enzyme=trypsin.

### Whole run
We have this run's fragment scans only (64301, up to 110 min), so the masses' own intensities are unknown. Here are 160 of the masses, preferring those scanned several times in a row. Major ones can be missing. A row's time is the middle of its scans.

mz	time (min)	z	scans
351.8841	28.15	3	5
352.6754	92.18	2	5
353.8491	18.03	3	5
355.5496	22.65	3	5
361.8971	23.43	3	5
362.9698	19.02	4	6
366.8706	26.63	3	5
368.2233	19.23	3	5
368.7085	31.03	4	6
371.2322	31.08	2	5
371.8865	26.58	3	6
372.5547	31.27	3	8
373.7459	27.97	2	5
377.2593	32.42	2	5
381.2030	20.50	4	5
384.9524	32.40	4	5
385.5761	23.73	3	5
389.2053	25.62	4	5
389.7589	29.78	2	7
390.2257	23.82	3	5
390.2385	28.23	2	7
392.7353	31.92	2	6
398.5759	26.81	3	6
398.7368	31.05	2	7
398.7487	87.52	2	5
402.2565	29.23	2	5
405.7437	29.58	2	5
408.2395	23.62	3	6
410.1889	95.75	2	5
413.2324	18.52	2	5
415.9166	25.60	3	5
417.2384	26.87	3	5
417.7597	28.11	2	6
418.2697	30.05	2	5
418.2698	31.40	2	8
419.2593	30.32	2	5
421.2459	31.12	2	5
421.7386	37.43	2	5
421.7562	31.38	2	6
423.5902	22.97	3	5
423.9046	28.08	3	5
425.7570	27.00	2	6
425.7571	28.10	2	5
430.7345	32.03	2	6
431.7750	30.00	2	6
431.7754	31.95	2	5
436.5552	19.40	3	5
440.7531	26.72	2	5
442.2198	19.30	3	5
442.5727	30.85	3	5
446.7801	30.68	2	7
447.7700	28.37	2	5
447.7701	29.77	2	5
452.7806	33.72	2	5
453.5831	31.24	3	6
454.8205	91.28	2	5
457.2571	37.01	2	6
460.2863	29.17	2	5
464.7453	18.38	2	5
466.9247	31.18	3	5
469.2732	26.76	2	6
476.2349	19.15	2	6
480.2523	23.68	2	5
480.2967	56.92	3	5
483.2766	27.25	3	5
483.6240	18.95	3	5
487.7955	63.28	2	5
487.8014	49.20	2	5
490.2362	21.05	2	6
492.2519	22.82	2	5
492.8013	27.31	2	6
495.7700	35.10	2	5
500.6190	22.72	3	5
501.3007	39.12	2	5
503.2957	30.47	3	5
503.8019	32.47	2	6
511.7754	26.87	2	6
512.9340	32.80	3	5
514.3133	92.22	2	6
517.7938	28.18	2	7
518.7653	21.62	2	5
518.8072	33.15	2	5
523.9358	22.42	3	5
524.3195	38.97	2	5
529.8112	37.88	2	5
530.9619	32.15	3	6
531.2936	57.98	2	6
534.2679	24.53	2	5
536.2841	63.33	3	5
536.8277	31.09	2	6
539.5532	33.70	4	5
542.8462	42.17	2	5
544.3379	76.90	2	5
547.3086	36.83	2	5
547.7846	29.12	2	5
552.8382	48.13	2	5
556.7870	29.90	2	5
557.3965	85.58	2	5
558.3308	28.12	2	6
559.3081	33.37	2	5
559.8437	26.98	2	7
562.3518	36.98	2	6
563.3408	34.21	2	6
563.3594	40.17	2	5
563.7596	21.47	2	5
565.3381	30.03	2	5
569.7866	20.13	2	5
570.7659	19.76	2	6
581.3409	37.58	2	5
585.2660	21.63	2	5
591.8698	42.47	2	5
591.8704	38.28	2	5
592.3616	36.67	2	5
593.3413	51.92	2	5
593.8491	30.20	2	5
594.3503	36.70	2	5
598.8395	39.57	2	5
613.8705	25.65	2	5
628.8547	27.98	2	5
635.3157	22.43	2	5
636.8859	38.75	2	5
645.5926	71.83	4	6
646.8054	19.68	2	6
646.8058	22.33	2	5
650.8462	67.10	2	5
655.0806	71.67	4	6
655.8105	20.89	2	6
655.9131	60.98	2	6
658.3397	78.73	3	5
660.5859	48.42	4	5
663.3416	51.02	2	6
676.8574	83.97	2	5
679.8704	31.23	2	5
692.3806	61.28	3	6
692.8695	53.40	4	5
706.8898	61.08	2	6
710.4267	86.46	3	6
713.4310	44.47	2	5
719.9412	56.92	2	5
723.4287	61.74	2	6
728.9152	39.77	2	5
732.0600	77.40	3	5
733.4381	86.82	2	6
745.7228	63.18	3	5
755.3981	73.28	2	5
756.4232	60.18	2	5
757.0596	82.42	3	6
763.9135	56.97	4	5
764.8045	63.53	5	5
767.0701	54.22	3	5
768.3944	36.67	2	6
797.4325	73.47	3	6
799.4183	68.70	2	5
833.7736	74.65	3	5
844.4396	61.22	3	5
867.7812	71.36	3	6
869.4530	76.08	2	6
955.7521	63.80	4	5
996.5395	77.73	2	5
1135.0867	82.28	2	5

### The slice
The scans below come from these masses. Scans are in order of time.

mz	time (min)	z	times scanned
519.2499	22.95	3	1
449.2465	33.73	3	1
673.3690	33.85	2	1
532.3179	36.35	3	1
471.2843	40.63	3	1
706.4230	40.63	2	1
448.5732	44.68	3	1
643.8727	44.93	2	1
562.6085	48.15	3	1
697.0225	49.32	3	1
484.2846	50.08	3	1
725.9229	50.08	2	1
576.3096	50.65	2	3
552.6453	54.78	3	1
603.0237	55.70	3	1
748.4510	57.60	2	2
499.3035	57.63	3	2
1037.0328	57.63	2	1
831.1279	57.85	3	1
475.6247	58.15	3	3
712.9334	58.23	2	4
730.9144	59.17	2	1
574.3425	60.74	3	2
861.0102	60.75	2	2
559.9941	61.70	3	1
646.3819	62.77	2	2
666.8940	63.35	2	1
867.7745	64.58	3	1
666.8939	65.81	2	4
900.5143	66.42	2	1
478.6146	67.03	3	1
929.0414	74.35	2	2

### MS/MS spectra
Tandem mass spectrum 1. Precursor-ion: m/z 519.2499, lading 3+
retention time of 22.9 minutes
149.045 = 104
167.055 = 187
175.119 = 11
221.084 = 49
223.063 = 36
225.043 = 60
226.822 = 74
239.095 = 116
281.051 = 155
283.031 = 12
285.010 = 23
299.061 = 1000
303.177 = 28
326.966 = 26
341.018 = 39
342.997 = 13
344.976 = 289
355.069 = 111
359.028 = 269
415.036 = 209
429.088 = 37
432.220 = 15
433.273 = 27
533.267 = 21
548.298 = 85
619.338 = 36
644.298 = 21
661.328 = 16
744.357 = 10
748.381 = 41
Assignment: [+304.2071]-QDAEM[+15.9949]QTEQR (90%)
Explained peaks:
y1: 175.119
y2: 303.177
y3: 432.220
b1: 433.273
y4: 533.267
b2: 548.298
b3: 619.338
y5-NH3: 644.298
y5: 661.328
b4: 748.381

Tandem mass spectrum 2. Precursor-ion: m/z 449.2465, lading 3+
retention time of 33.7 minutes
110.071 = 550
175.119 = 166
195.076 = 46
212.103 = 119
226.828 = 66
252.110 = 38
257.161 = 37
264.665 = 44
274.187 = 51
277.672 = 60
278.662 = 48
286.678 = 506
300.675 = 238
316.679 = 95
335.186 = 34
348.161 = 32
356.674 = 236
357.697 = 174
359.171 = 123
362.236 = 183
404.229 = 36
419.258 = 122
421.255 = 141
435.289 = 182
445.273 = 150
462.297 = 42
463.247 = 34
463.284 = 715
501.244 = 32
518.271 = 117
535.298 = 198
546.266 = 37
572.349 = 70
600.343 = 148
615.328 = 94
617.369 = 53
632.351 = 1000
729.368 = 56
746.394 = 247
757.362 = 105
Assignment: [+304.2071]-GTHNPNFVR (99%)
Explained peaks:
imm. H: 110.071
y1: 175.119
internal NP: 212.103
internal HN: 252.110
y2-NH3: 257.161
y2: 274.187
b3^2+: 300.675
y5^2+: 316.679
b4^2+: 357.697
internal PNF: 359.171
b1: 362.236
y3-NH3: 404.229
y3: 421.255
a2: 435.289
b2-H2O: 445.273
b6^2+: 463.247
b2: 463.284
y4-NH3: 518.271
y4: 535.298
a3: 572.349
b3: 600.343
y5-NH3: 615.328
y5: 632.351
y6-NH3: 729.368
y6: 746.394

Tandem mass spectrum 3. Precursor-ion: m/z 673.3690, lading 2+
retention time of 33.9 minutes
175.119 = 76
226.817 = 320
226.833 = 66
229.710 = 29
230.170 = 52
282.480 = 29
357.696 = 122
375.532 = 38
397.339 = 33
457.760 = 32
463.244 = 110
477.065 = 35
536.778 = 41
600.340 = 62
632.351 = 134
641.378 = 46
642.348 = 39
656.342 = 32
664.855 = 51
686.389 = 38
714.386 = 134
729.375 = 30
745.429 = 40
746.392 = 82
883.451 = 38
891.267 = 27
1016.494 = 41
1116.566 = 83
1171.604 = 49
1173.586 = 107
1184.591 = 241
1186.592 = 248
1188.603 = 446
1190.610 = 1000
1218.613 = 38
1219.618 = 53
The same neutral mass as scan 2, at another charge and at about the same time. Shared peaks include that scan's b3, b4^2+, b6^2+, y1, y5 and y6.
Assignment: [+304.2071]-GTHNPNFVR (99%)
Explained peaks:
y1: 175.119
b4^2+: 357.696
b6^2+: 463.244
b7^2+: 536.778
b3: 600.340
y5: 632.351
prec-NH3^2+: 664.855
a4: 686.389
b4: 714.386
y6: 746.392
y7: 883.451

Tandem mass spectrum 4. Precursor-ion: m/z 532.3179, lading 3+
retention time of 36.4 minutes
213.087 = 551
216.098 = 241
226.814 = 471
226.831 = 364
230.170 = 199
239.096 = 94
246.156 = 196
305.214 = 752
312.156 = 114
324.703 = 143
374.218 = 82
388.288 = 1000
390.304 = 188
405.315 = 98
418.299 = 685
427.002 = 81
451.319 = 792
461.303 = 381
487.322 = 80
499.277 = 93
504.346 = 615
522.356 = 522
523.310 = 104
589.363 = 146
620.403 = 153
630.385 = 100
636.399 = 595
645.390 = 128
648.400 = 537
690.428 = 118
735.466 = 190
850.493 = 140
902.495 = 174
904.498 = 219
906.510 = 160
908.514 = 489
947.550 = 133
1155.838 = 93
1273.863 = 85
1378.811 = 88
Assignment: SQK[+304.2071]PDVNAK[+304.2071] (99%)
Explained peaks:
b2: 216.098
intact tag: 305.214
internal PDV: 312.156
b3^2+: 324.703
y1: 451.319
y2-H2O: 504.346
y2: 522.356
a3: 620.403
b3-H2O: 630.385
y3: 636.399
internal K[+304.2071]PD: 645.390
b3: 648.400
y7^2+: 690.428
y4: 735.466
y5: 850.493
y6: 947.550

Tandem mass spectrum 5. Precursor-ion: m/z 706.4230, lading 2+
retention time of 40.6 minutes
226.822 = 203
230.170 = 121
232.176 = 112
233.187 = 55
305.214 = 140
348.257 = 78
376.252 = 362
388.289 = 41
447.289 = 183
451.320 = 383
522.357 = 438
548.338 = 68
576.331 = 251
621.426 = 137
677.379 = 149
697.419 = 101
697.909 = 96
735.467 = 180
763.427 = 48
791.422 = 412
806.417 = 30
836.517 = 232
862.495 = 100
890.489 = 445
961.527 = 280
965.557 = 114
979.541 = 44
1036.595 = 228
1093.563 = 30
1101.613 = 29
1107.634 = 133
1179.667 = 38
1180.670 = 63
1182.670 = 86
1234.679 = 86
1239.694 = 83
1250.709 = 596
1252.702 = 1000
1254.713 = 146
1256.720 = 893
Assignment: [+304.2071]-AAETNVAK[+304.2071] (99%)
Explained peaks:
intact tag: 305.214
a1: 348.257
b1: 376.252
b2: 447.289
y1: 451.320
y2: 522.357
a3: 548.338
b3: 576.331
y3: 621.426
b4: 677.379
prec-H2O^2+: 697.419
prec-NH3^2+: 697.909
y4: 735.467
a5: 763.427
b5: 791.422
y5: 836.517
a6: 862.495
b6: 890.489
b7: 961.527
y6: 965.557
y7: 1036.595

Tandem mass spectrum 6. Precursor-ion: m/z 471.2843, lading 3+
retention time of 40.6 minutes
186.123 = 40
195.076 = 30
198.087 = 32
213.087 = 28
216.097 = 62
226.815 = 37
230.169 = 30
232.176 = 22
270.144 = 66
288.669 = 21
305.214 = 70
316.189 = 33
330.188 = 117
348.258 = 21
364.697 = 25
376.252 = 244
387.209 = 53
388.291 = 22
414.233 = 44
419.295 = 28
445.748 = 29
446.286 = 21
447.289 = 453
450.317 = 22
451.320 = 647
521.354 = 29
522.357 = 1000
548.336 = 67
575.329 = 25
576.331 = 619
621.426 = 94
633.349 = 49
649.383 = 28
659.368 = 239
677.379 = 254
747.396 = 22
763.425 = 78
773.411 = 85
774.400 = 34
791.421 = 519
Same neutral mass as scan 5, in a different charge state and at about the same time. Recurring here: that scan's b1, b2, b3, b4, b5, y1, y2 and y3.
Assignment: [+304.2071]-AAETNVAK[+304.2071] (99%)
Explained peaks:
internal TN-H2O: 198.087
internal TN: 216.097
intact tag: 305.214
a1: 348.258
b1: 376.252
a2: 419.295
b2: 447.289
y1: 451.320
y2: 522.357
a3: 548.336
b3: 576.331
y3: 621.426
a4: 649.383
b4-H2O: 659.368
b4: 677.379
a5: 763.425
b5-H2O: 773.411
b5-NH3: 774.400
b5: 791.421

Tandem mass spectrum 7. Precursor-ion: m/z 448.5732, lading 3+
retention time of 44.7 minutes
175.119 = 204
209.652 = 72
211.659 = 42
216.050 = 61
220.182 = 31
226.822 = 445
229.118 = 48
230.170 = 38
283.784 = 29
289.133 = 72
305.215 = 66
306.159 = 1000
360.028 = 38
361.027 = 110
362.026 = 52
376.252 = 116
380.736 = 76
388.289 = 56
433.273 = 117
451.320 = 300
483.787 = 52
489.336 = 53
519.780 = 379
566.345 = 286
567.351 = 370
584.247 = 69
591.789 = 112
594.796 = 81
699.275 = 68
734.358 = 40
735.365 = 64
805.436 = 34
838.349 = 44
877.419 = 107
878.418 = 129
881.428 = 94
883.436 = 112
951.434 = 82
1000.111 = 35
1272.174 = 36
Assignment: [+304.2071]-ALRDYDMR (99%)
Explained peaks:
y1: 175.119
y2-NH3: 289.133
intact tag: 305.215
y2: 306.159
b1: 376.252
b4^2+: 380.736
b2: 489.336
b6^2+: 519.780
y4: 584.247
y5: 699.275
y6-NH3: 838.349
y7-NH3: 951.434

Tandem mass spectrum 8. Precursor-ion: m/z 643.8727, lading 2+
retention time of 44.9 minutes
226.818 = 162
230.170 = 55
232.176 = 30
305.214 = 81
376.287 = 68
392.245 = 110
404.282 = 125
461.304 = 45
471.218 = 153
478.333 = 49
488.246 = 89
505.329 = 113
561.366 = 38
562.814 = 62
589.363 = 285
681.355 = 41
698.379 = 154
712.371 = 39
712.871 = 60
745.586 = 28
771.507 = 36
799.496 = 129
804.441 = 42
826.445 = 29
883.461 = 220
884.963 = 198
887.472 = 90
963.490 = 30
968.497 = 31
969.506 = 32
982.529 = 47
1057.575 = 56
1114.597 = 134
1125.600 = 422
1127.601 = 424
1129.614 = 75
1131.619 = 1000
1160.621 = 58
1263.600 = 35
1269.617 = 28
Assignment: [+304.2071]-VGQPLPSER (99%)
Explained peaks:
intact tag: 305.214
a1: 376.287
b1: 404.282
b2: 461.304
y4-NH3: 471.218
y4: 488.246
a3: 561.366
b3: 589.363
y6-NH3: 681.355
y6: 698.379
a5: 771.507
b5: 799.496
y7: 826.445
y8: 883.461

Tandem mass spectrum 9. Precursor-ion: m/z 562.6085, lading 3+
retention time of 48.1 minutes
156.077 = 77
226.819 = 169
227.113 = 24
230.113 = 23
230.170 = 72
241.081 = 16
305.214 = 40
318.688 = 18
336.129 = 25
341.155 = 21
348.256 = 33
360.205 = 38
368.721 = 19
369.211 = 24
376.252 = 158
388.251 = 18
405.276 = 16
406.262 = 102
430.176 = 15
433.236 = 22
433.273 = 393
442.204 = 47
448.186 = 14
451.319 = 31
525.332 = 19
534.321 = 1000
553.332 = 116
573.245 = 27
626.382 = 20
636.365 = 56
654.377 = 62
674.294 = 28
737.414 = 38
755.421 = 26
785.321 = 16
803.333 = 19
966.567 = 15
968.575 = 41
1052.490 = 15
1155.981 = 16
Assignment: [+304.2071]-TFTTQETMTNAH (99%)
Explained peaks:
y1: 156.077
y2: 227.113
intact tag: 305.214
y3: 341.155
b1: 406.262
y4: 442.204
internal TMTN: 448.186
a2: 525.332
b2: 553.332
y5: 573.245
a3: 626.382
b3-H2O: 636.365
b3: 654.377
y6: 674.294
b4-H2O: 737.414
b4: 755.421
y7-H2O: 785.321
y7: 803.333

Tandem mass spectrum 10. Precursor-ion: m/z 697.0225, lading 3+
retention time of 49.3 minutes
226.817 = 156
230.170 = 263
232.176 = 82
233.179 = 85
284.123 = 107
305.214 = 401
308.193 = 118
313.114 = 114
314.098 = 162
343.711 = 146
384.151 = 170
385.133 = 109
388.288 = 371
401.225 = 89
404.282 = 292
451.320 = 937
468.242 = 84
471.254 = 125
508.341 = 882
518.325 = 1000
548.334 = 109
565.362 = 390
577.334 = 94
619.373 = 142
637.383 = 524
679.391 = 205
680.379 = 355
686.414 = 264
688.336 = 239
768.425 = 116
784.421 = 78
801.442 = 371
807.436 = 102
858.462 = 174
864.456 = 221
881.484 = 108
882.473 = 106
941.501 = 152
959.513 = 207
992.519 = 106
Assignment: [+304.2071]-VNPADGTM[+15.9949]TNMEGK[+304.2071] (95%)
Explained peaks:
internal PAD: 284.123
intact tag: 305.214
b1: 404.282
y1: 451.320
y2: 508.341
b2: 518.325
y3-H2O: 619.373
y3: 637.383
b4: 686.414
y4: 768.425
b5-NH3: 784.421
b5: 801.442
b6: 858.462
y5-H2O: 864.456
y5: 882.473
b7-H2O: 941.501
b7: 959.513

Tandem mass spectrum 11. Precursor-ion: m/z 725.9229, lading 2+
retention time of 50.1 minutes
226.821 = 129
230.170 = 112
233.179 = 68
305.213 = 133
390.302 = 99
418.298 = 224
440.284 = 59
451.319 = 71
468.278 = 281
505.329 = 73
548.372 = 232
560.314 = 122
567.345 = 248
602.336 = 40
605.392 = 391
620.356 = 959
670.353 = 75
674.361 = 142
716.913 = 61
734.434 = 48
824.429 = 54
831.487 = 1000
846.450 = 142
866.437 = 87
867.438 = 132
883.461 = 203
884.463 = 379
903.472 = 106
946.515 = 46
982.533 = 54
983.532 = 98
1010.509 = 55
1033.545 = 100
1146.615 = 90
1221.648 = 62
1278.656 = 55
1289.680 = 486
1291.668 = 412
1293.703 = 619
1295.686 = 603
Assignment: [+304.2071]-LSDPEGPK[+304.2071] (99%)
Explained peaks:
intact tag: 305.213
a1: 390.302
b1: 418.298
y1: 451.319
b2: 505.329
y2: 548.372
y3: 605.392
b3: 620.356
prec-H2O^2+: 716.913
y4: 734.434
y5: 831.487
b5: 846.450
b6: 903.472
y6: 946.515
y7: 1033.545

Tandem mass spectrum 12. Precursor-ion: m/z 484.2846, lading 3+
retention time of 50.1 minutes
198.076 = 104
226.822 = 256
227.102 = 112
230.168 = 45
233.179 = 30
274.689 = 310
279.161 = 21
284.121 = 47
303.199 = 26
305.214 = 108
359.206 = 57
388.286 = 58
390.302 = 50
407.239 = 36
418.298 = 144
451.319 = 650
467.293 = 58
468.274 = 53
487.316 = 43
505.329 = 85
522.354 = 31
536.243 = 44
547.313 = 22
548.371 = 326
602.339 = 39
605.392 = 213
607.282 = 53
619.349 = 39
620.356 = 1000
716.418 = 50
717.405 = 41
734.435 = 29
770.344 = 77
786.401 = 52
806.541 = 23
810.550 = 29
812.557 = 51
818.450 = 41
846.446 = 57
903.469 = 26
The same neutral mass as scan 11, at another charge and at about the same time. Shared peaks include that scan's b2, b3, b5, b6, y1, y2, y3 and y4.
Assignment: [+304.2071]-LSDPEGPK[+304.2071] (99%)
Explained peaks:
internal PE: 227.102
y2^2+: 274.689
internal PEG: 284.121
y3^2+: 303.199
intact tag: 305.214
y4-NH3^2+: 359.206
a1: 390.302
y5-H2O^2+: 407.239
b1: 418.298
y1: 451.319
b2-H2O: 487.316
b2: 505.329
y2: 548.371
b3-H2O: 602.339
y3: 605.392
b3: 620.356
y4-H2O: 716.418
b4: 717.405
y4: 734.435
a5: 818.450
b5: 846.446
b6: 903.469

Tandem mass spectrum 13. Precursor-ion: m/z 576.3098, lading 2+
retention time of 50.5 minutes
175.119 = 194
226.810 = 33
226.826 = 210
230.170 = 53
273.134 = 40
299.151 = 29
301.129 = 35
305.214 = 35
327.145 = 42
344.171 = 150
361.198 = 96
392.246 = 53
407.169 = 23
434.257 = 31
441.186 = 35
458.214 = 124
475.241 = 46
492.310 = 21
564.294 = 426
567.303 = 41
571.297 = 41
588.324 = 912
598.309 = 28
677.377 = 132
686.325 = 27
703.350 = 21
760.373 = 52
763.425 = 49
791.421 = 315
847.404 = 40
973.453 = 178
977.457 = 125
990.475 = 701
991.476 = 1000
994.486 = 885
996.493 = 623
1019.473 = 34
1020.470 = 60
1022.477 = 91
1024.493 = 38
Assignment: [+304.2071]-SGDLNWR (99%)
Explained peaks:
y1: 175.119
intact tag: 305.214
y2-NH3: 344.171
y2: 361.198
b1: 392.246
y3-NH3: 458.214
y3: 475.241
b3: 564.294
prec-H2O^2+: 567.303
y4-NH3: 571.297
y4: 588.324
b4: 677.377
y5-NH3: 686.325
y5: 703.350
y6: 760.373
a5: 763.425
b5: 791.421

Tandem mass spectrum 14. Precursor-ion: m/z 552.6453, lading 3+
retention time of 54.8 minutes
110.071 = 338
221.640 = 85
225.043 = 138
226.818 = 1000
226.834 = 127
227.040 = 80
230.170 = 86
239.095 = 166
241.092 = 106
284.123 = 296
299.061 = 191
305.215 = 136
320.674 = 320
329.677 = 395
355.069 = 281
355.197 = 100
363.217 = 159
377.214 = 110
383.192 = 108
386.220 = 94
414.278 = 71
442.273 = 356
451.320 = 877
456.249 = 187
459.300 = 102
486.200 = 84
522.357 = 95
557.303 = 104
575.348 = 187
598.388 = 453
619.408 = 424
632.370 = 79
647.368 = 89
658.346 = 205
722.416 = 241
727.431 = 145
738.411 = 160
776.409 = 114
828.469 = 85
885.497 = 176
Assignment: [+304.2071]-HN[+0.9840]TLGTEFK[+304.2071] (99%)
Explained peaks:
imm. H: 110.071
b1^2+: 221.640
intact tag: 305.215
b3-H2O^2+: 320.674
b3^2+: 329.677
b4-H2O^2+: 377.214
b4^2+: 386.220
a1: 414.278
b1: 442.273
y1: 451.320
b6-H2O^2+: 456.249
b2: 557.303
y2: 598.388
b3: 658.346
y3: 727.431
prec^2+: 828.469
y5: 885.497

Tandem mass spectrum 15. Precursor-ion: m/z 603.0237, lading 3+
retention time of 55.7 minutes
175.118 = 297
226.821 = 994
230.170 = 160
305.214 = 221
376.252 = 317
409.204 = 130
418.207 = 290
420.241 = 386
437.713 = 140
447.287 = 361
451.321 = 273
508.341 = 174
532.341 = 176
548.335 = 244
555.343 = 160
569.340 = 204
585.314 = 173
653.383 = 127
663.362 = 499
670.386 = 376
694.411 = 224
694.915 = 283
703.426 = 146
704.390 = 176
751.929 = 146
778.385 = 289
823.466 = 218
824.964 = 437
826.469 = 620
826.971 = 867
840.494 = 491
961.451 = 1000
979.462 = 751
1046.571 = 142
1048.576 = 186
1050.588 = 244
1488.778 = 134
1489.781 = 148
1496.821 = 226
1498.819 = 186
Assignment: [+304.2071]-N[+0.9840]K[+304.2071]DGIPAVVER (99%)
Explained peaks:
y1: 175.118
intact tag: 305.214
b1: 420.241
b5^2+: 569.340
b7^2+: 653.383
y6: 670.386
y10^2+: 694.411
y10^2+ M+1: 694.915
y8-NH3: 823.466
y8: 840.494

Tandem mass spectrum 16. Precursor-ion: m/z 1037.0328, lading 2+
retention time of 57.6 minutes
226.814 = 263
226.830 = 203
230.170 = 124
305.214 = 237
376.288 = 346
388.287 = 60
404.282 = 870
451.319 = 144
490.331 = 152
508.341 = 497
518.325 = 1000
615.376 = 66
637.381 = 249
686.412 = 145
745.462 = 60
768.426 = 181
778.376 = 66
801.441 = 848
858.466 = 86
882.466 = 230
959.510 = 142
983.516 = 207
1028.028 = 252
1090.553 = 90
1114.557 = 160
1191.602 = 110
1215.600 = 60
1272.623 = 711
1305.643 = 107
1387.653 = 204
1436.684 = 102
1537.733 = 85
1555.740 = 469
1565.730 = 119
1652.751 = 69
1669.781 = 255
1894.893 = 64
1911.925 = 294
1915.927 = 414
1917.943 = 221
Compared with scan 10, this peptide measures about 15.99 Da lighter. The peaks in common include scan 10's b5, b6, b7, y1, y2, y3, y4 and y5.
Assignment: [+304.2071]-VNPADGTMTNMEGK[+304.2071] (99%)
Explained peaks:
intact tag: 305.214
a1: 376.288
b1: 404.282
y1: 451.319
a2: 490.331
y2: 508.341
b2: 518.325
b3: 615.376
y3: 637.381
b4: 686.412
y4: 768.426
y12^2+: 778.376
b5: 801.441
b6: 858.466
y5: 882.466
b7: 959.510
y6: 983.516
prec-H2O^2+: 1028.028
b8: 1090.553
y7: 1114.557
b9: 1191.602
y8: 1215.600
y9: 1272.623
b10: 1305.643
y10: 1387.653
b11: 1436.684
y12-H2O: 1537.733
y12: 1555.740
b12: 1565.730
y13-NH3: 1652.751
y13: 1669.781

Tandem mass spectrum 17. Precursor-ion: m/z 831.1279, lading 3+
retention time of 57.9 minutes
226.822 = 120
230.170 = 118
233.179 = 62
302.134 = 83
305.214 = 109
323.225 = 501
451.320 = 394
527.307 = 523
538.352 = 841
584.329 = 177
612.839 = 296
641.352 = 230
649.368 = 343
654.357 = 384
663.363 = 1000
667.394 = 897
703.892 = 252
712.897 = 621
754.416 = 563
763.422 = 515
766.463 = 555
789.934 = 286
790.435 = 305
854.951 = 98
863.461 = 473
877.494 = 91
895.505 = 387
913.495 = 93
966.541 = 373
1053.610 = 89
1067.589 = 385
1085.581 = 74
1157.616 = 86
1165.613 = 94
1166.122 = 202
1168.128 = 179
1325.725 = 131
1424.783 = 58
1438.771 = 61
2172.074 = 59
Assignment: no peptide assigned

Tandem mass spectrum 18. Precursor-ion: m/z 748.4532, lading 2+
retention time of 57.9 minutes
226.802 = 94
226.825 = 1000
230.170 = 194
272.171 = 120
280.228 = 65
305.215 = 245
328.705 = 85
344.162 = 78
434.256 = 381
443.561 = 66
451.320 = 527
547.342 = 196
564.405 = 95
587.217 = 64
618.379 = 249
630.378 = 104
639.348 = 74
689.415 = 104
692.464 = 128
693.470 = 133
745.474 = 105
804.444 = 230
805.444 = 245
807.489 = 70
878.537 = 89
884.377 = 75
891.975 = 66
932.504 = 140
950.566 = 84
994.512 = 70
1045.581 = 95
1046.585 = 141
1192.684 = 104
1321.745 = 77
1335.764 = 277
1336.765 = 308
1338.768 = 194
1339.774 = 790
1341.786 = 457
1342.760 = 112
Assignment: [+304.2071]-ELAADQLK[+304.2071] (85%); or [+304.2071]-ELAADQIK[+304.2071] (10%)
Leucine and isoleucine cannot be told apart here.
Explained peaks, assuming the first:
intact tag: 305.215
b1: 434.256
y1: 451.320
b2: 547.342
y2: 564.405
b3: 618.379
b4: 689.415
y3: 692.464
b5: 804.444
y4: 807.489
b6: 932.504
b7: 1045.581

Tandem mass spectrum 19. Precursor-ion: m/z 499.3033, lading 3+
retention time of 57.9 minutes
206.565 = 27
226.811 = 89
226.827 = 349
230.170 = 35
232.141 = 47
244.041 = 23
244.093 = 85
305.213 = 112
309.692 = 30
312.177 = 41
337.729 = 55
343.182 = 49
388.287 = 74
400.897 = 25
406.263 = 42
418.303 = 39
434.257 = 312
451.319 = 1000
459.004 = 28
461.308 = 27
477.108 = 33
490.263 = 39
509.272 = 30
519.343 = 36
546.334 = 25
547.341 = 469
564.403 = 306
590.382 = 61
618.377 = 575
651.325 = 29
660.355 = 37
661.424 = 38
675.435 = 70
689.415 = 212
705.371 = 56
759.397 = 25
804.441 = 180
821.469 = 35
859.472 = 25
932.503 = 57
The same neutral mass as scan 18, in a different charge state and at about the same time. The peaks in common include scan 18's b1, b2, b3, b4, b5, b6, y1 and y2.
Assignment: [+304.2071]-ELAADQLK[+304.2071] (85%); or [+304.2071]-ELAADQIK[+304.2071] (10%)
Leucine and isoleucine cannot be told apart here.
Explained peaks, assuming the first:
internal DQ: 244.093
intact tag: 305.213
a1: 406.263
b1: 434.257
y1: 451.319
a2: 519.343
b2: 547.341
y2: 564.403
a3: 590.382
b3: 618.377
a4: 661.424
y3-NH3: 675.435
b4: 689.415
b5: 804.441
b6: 932.503

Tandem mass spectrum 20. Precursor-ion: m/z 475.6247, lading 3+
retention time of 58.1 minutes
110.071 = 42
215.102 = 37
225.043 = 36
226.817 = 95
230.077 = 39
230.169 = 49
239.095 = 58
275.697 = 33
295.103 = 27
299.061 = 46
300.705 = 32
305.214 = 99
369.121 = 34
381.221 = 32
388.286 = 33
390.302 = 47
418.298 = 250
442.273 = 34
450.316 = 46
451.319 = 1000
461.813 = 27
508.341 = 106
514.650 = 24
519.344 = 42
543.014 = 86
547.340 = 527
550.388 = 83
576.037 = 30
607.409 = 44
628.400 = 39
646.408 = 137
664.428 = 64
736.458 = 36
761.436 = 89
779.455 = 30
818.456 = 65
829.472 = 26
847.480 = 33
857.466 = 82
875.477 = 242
Assignment: [+304.2071]-LEVDGGVK[+304.2071] (99%)
Explained peaks:
internal VD: 215.102
internal DGG: 230.077
y2^2+: 275.697
intact tag: 305.214
a1: 390.302
b1: 418.298
y1: 451.319
a2: 519.344
b2: 547.340
y2: 550.388
y3: 607.409
b3-H2O: 628.400
b3: 646.408
y4: 664.428
b4: 761.436
y5: 779.455
b5: 818.456
a6: 847.480
b6-H2O: 857.466
b6: 875.477

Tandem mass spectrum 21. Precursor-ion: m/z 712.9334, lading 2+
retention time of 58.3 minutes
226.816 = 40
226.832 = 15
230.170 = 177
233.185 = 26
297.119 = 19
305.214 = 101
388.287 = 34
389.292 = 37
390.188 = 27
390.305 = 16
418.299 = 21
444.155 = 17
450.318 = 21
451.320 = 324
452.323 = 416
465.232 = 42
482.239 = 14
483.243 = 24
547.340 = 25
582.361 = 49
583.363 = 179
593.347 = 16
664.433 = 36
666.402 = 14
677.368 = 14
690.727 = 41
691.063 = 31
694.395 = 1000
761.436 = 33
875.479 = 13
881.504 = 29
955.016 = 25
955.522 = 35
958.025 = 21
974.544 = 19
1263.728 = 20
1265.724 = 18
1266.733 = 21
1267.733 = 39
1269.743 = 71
Same neutral mass as scan 20, in a different charge state and at about the same time. The peaks in common include scan 20's b1, b2, b4, b6, y1 and y4.
Assignment: [+304.2071]-LEVDGGVK[+304.2071] (98%)
Explained peaks:
intact tag: 305.214
a1: 390.305
b1: 418.299
y1: 451.320
b2: 547.340
y4: 664.433
b4: 761.436
b6: 875.479
b7: 974.544

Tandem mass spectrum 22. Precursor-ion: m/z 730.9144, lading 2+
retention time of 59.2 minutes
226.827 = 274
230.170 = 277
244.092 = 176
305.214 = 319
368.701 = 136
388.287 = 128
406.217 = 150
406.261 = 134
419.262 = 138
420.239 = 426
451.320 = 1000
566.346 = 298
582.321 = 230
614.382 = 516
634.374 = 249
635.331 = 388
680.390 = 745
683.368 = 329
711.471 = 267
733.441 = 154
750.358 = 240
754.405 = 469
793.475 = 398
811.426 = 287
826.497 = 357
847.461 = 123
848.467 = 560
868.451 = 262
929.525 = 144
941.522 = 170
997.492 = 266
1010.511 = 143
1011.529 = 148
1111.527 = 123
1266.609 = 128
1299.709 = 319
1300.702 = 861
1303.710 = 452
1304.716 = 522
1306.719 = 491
Assignment: [+304.2071]-NTDDFLK[+304.2071] (99%)
Explained peaks:
intact tag: 305.214
y1: 451.320
b3: 635.331
y3: 711.471
b4: 750.358
y4: 826.497
y5: 941.522
b6: 1010.511
Probable co-eluting peptide: [+304.2071]-NYTAGGEGGATLINDK[+304.2071]/3 at m/z 730.39, with y2 566.346, b2 582.321, y3 680.390, b3 683.368, b4 754.405, y4 793.475, b5 811.426, b6 868.451, b7 997.492, b9 1111.527

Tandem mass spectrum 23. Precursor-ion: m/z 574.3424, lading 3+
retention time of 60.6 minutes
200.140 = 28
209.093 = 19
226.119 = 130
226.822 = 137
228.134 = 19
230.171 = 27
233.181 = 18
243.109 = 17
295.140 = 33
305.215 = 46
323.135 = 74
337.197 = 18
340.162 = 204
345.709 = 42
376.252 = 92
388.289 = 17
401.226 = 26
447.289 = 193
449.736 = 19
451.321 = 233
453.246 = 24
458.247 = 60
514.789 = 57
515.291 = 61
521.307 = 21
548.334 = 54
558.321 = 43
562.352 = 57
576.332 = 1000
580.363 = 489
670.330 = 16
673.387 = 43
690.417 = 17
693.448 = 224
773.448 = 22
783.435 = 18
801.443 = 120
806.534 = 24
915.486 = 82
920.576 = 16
Assignment: [+304.2071]-AAEPQNLIEK[+304.2071] (99%)
Explained peaks:
internal NL-CO: 200.140
internal PQ: 226.119
internal NL: 228.134
internal QN: 243.109
intact tag: 305.215
internal PQN: 340.162
b1: 376.252
b2: 447.289
y1: 451.321
internal PQNL: 453.246
a3: 548.334
b3-H2O: 558.321
y2-H2O: 562.352
b3: 576.332
y2: 580.363
b4: 673.387
y3: 693.448
a5: 773.448
b5-H2O: 783.435
b5: 801.443
y4: 806.534
b6: 915.486
y5: 920.576

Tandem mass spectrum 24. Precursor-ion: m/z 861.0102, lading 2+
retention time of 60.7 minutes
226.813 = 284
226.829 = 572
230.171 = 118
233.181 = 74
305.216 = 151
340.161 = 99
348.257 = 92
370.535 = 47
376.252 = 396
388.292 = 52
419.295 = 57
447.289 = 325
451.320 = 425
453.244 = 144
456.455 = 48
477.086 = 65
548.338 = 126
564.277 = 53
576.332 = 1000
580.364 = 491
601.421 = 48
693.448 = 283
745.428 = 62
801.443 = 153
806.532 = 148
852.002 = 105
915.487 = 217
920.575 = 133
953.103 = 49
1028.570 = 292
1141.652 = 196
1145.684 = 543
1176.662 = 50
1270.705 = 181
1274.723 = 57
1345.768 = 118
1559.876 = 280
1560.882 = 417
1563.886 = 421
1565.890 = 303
The same neutral mass as scan 23, in a different charge state and at about the same time. Shared peaks include that scan's b3, b5, b6, y1, y2, y3, y4 and y5.
Assignment: [+304.2071]-AAEPQNLIEK[+304.2071] (99%)
Explained peaks:
intact tag: 305.216
internal PQN: 340.161
a1: 348.257
b1: 376.252
a2: 419.295
b2: 447.289
y1: 451.320
internal PQNL: 453.244
a3: 548.338
b3: 576.332
y2: 580.364
y3: 693.448
b5: 801.443
y4: 806.532
prec-H2O^2+: 852.002
b6: 915.487
y5: 920.575
b7: 1028.570
b8: 1141.652
y7: 1145.684
b9: 1270.705
y8: 1274.723
y9: 1345.768

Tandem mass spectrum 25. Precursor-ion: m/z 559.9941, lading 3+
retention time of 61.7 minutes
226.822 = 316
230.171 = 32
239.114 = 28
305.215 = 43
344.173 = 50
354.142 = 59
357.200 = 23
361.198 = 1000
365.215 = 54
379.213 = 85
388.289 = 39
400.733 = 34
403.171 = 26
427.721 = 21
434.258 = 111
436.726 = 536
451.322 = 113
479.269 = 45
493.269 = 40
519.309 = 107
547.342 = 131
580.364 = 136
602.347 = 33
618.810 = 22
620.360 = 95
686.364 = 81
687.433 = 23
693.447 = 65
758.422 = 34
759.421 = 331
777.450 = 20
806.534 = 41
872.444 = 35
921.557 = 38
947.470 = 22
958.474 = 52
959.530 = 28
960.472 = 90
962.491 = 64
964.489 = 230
Assignment: [+304.2071]-VDTHDLLEK[+304.2071] (99%)
Explained peaks:
intact tag: 305.215
internal DTH: 354.142
b4^2+: 379.213
b5-H2O^2+: 427.721
b5^2+: 436.726
y1: 451.322
b6^2+: 493.269
b2: 519.309
y2: 580.364
b3-H2O: 602.347
b3: 620.360
y3: 693.447
y4: 806.534
b5: 872.444
y5: 921.557

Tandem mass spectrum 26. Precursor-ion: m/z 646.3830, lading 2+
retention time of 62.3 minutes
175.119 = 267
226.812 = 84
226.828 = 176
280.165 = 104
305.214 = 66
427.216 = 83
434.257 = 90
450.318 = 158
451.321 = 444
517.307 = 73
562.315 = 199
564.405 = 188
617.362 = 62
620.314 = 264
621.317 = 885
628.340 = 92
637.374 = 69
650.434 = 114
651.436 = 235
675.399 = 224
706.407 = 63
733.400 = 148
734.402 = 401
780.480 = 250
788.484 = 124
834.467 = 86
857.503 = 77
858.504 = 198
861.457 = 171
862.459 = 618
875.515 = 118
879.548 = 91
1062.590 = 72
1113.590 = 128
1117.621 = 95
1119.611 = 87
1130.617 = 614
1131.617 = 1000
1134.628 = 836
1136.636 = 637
Assignment: [+304.2071]-EQILSLER (99%)
Explained peaks:
y1: 175.119
intact tag: 305.214
b1: 434.257
b2: 562.315
y5: 617.362
prec-H2O^2+: 637.374
b3: 675.399
b4: 788.484
b5-H2O: 857.503
y7: 858.504
b5: 875.515
Probable co-eluting peptide: [+304.2071]-NSDIQPTVESLK[+304.2071]/3 at m/z 647.04, with y1 451.321, y2 564.405, b3 621.317, y3 651.436, b4 734.402, y4 780.480, b5 862.459, y5 879.548

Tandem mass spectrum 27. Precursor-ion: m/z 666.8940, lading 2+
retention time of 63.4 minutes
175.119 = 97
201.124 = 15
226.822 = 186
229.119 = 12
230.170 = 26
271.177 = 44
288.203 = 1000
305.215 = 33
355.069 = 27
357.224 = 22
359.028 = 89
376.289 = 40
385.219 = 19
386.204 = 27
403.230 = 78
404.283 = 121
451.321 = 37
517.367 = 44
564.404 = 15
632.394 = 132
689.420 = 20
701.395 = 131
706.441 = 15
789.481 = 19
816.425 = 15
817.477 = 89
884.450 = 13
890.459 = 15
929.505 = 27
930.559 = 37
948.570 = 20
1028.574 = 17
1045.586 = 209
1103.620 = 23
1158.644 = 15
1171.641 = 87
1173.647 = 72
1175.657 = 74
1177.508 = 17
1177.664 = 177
Assignment: [+304.2071]-VIDGQIN[+0.9840]LR (99%)
Explained peaks:
y1: 175.119
internal ID-CO: 201.124
internal ID: 229.119
y2-NH3: 271.177
y2: 288.203
intact tag: 305.215
a1: 376.289
y3-H2O: 385.219
y3-NH3: 386.204
y3: 403.230
b1: 404.283
b2: 517.367
b3: 632.394
b4: 689.420
y6: 701.395
a5: 789.481
y7: 816.425
b5: 817.477
y8: 929.505
b6: 930.559
b7: 1045.586

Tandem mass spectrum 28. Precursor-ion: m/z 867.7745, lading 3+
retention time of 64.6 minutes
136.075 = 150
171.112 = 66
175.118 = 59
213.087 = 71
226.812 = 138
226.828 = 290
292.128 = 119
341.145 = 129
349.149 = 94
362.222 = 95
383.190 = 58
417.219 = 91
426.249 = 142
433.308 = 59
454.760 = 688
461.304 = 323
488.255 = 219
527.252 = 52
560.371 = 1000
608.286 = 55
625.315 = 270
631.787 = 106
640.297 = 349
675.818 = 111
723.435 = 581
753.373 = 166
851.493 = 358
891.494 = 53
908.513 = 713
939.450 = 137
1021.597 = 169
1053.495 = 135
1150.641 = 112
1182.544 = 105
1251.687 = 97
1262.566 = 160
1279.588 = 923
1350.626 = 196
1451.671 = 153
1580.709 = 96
Assignment: [+304.2071]-GVVYQGLETAPENWQHAQNR (99%)
Explained peaks:
imm. Y: 136.075
internal GL: 171.112
y1: 175.118
internal YQ: 292.128
internal PEN: 341.145
internal YQG: 349.149
y3: 417.219
a2: 433.308
b2: 461.304
y4: 488.255
y8^2+: 527.252
b3: 560.371
y5-NH3: 608.286
y5: 625.315
y10-NH3^2+: 631.787
y10^2+: 640.297
y11^2+: 675.818
b4: 723.435
y6: 753.373
b5: 851.493
b6-NH3: 891.494
b6: 908.513
y7: 939.450
b7: 1021.597
y8: 1053.495
b8: 1150.641
y9: 1182.544
b9: 1251.687
y10-NH3: 1262.566
y10: 1279.588
y11: 1350.626
y12: 1451.671
y13: 1580.709

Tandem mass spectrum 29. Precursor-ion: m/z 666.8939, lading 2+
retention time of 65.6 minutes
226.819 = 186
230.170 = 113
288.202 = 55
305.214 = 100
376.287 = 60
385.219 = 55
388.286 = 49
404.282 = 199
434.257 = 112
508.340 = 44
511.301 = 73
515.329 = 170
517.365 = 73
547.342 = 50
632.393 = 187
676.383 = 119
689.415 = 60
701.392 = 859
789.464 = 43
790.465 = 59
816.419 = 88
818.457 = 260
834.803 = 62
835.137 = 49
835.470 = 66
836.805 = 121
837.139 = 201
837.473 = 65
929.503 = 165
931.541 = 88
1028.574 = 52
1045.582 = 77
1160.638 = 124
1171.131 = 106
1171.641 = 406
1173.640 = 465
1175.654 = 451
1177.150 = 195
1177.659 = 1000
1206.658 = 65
The same precursor as scan 27, but 2 min later. A modification may sit on another residue here, which would move the fragments between the two sites. Shared peaks include that scan's b2, b3, b4, b7, y2, y6, y7 and y8.
Assignment: [+304.2071]-VIDGQ[+0.9840]INLR (99%)
Explained peaks:
y2: 288.202
intact tag: 305.214
a1: 376.287
y3-NH3: 385.219
b1: 404.282
y4: 515.329
b2: 517.365
b3: 632.393
b4: 689.415
y6: 701.392
a5: 790.465
y7: 816.419
b5: 818.457
y8: 929.503
b6: 931.541
b7: 1045.582

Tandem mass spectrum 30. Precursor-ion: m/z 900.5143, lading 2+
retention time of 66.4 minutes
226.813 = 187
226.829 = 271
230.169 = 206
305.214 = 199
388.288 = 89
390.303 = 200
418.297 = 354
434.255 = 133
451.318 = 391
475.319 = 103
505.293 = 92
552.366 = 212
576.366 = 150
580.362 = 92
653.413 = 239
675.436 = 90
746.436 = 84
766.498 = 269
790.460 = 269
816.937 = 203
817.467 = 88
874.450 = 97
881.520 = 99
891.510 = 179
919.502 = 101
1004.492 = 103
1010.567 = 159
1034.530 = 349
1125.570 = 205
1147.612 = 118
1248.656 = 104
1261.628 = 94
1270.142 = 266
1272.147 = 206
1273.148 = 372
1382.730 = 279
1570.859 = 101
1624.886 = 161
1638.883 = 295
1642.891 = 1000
Assignment: [+304.2071]-IGTVDEDLTTK[+304.2071] (99%)
Explained peaks:
intact tag: 305.214
a1: 390.303
b1: 418.297
y1: 451.318
b2: 475.319
y2: 552.366
b3: 576.366
y3: 653.413
b4: 675.436
y4: 766.498
b5: 790.460
y5: 881.520
prec-H2O^2+: 891.510
b6: 919.502
y6: 1010.567
b7: 1034.530
b8: 1147.612
b9: 1248.656
y10: 1382.730

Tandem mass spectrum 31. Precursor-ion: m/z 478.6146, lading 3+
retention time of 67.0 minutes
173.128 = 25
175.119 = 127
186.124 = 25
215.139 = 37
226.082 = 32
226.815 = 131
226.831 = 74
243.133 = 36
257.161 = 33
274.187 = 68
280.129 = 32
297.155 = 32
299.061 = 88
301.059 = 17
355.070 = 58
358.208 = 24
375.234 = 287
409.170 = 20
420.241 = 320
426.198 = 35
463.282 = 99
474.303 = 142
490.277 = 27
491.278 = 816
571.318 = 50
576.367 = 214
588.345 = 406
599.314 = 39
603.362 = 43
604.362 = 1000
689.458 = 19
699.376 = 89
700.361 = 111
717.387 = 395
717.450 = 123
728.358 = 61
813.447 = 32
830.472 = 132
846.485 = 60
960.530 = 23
Assignment: [+304.2071]-DALLENVTVR (99%)
Explained peaks:
y1: 175.119
internal LE-CO: 215.139
internal LE: 243.133
y2-NH3: 257.161
y2: 274.187
y3-NH3: 358.208
y3: 375.234
b1: 420.241
a2: 463.282
y4: 474.303
b2: 491.278
y5-NH3: 571.318
a3: 576.367
y5: 588.345
b3: 604.362
y6-H2O: 699.376
y6-NH3: 700.361
y6: 717.387
b4: 717.450
y7-NH3: 813.447
y7: 830.472
b5: 846.485
b6: 960.530

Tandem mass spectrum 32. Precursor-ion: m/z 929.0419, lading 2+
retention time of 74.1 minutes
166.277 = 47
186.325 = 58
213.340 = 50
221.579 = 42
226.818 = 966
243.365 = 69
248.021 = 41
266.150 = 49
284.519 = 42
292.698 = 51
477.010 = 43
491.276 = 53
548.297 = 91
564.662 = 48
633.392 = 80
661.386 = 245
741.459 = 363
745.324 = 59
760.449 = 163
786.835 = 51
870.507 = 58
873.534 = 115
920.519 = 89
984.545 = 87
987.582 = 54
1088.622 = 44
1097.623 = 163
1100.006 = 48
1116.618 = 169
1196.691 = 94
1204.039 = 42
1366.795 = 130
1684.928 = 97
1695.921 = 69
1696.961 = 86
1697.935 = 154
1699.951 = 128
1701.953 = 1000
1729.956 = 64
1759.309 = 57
Assignment: [+304.2071]-GQ[+0.9840]GIVLNEPSVVAIR (98%)
Explained peaks:
b2: 491.276
b3: 548.297
b4: 661.386
y7: 741.459
b5: 760.449
y8: 870.507
b6: 873.534
prec-NH3^2+: 920.519
y9: 984.545
b7: 987.582
a8: 1088.622
y10: 1097.623
b8: 1116.618
y11: 1196.691
y13: 1366.795

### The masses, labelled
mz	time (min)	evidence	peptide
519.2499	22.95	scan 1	[+304.2071]-QDAEM[+15.9949]QTEQR
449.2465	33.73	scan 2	[+304.2071]-GTHNPNFVR
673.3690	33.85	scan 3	[+304.2071]-GTHNPNFVR
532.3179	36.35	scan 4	SQK[+304.2071]PDVNAK[+304.2071]
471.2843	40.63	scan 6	[+304.2071]-AAETNVAK[+304.2071]
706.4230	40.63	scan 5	[+304.2071]-AAETNVAK[+304.2071]
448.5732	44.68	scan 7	[+304.2071]-ALRDYDMR
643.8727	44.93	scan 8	[+304.2071]-VGQPLPSER
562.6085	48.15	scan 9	[+304.2071]-TFTTQETMTNAH
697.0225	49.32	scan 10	[+304.2071]-VNPADGTM[+15.9949]TNMEGK[+304.2071]
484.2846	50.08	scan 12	[+304.2071]-LSDPEGPK[+304.2071]
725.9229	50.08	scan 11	[+304.2071]-LSDPEGPK[+304.2071]
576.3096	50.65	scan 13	[+304.2071]-SGDLNWR
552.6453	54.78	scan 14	[+304.2071]-HN[+0.9840]TLGTEFK[+304.2071]
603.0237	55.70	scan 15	[+304.2071]-N[+0.9840]K[+304.2071]DGIPAVVER
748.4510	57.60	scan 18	[+304.2071]-ELAADQLK[+304.2071]
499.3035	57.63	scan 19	[+304.2071]-ELAADQLK[+304.2071]
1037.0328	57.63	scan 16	[+304.2071]-VNPADGTMTNMEGK[+304.2071]
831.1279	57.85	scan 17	unknown
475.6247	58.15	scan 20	[+304.2071]-LEVDGGVK[+304.2071]
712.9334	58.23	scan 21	[+304.2071]-LEVDGGVK[+304.2071]
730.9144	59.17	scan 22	[+304.2071]-NTDDFLK[+304.2071]
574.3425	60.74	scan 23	[+304.2071]-AAEPQNLIEK[+304.2071]
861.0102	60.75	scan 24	[+304.2071]-AAEPQNLIEK[+304.2071]
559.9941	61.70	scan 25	[+304.2071]-VDTHDLLEK[+304.2071]
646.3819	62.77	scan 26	[+304.2071]-EQILSLER
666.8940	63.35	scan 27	[+304.2071]-VIDGQIN[+0.9840]LR
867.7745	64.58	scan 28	[+304.2071]-GVVYQGLETAPENWQHAQNR
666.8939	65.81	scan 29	[+304.2071]-VIDGQ[+0.9840]INLR
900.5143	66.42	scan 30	[+304.2071]-IGTVDEDLTTK[+304.2071]
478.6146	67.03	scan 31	[+304.2071]-DALLENVTVR
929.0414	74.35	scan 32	[+304.2071]-GQ[+0.9840]GIVLNEPSVVAIR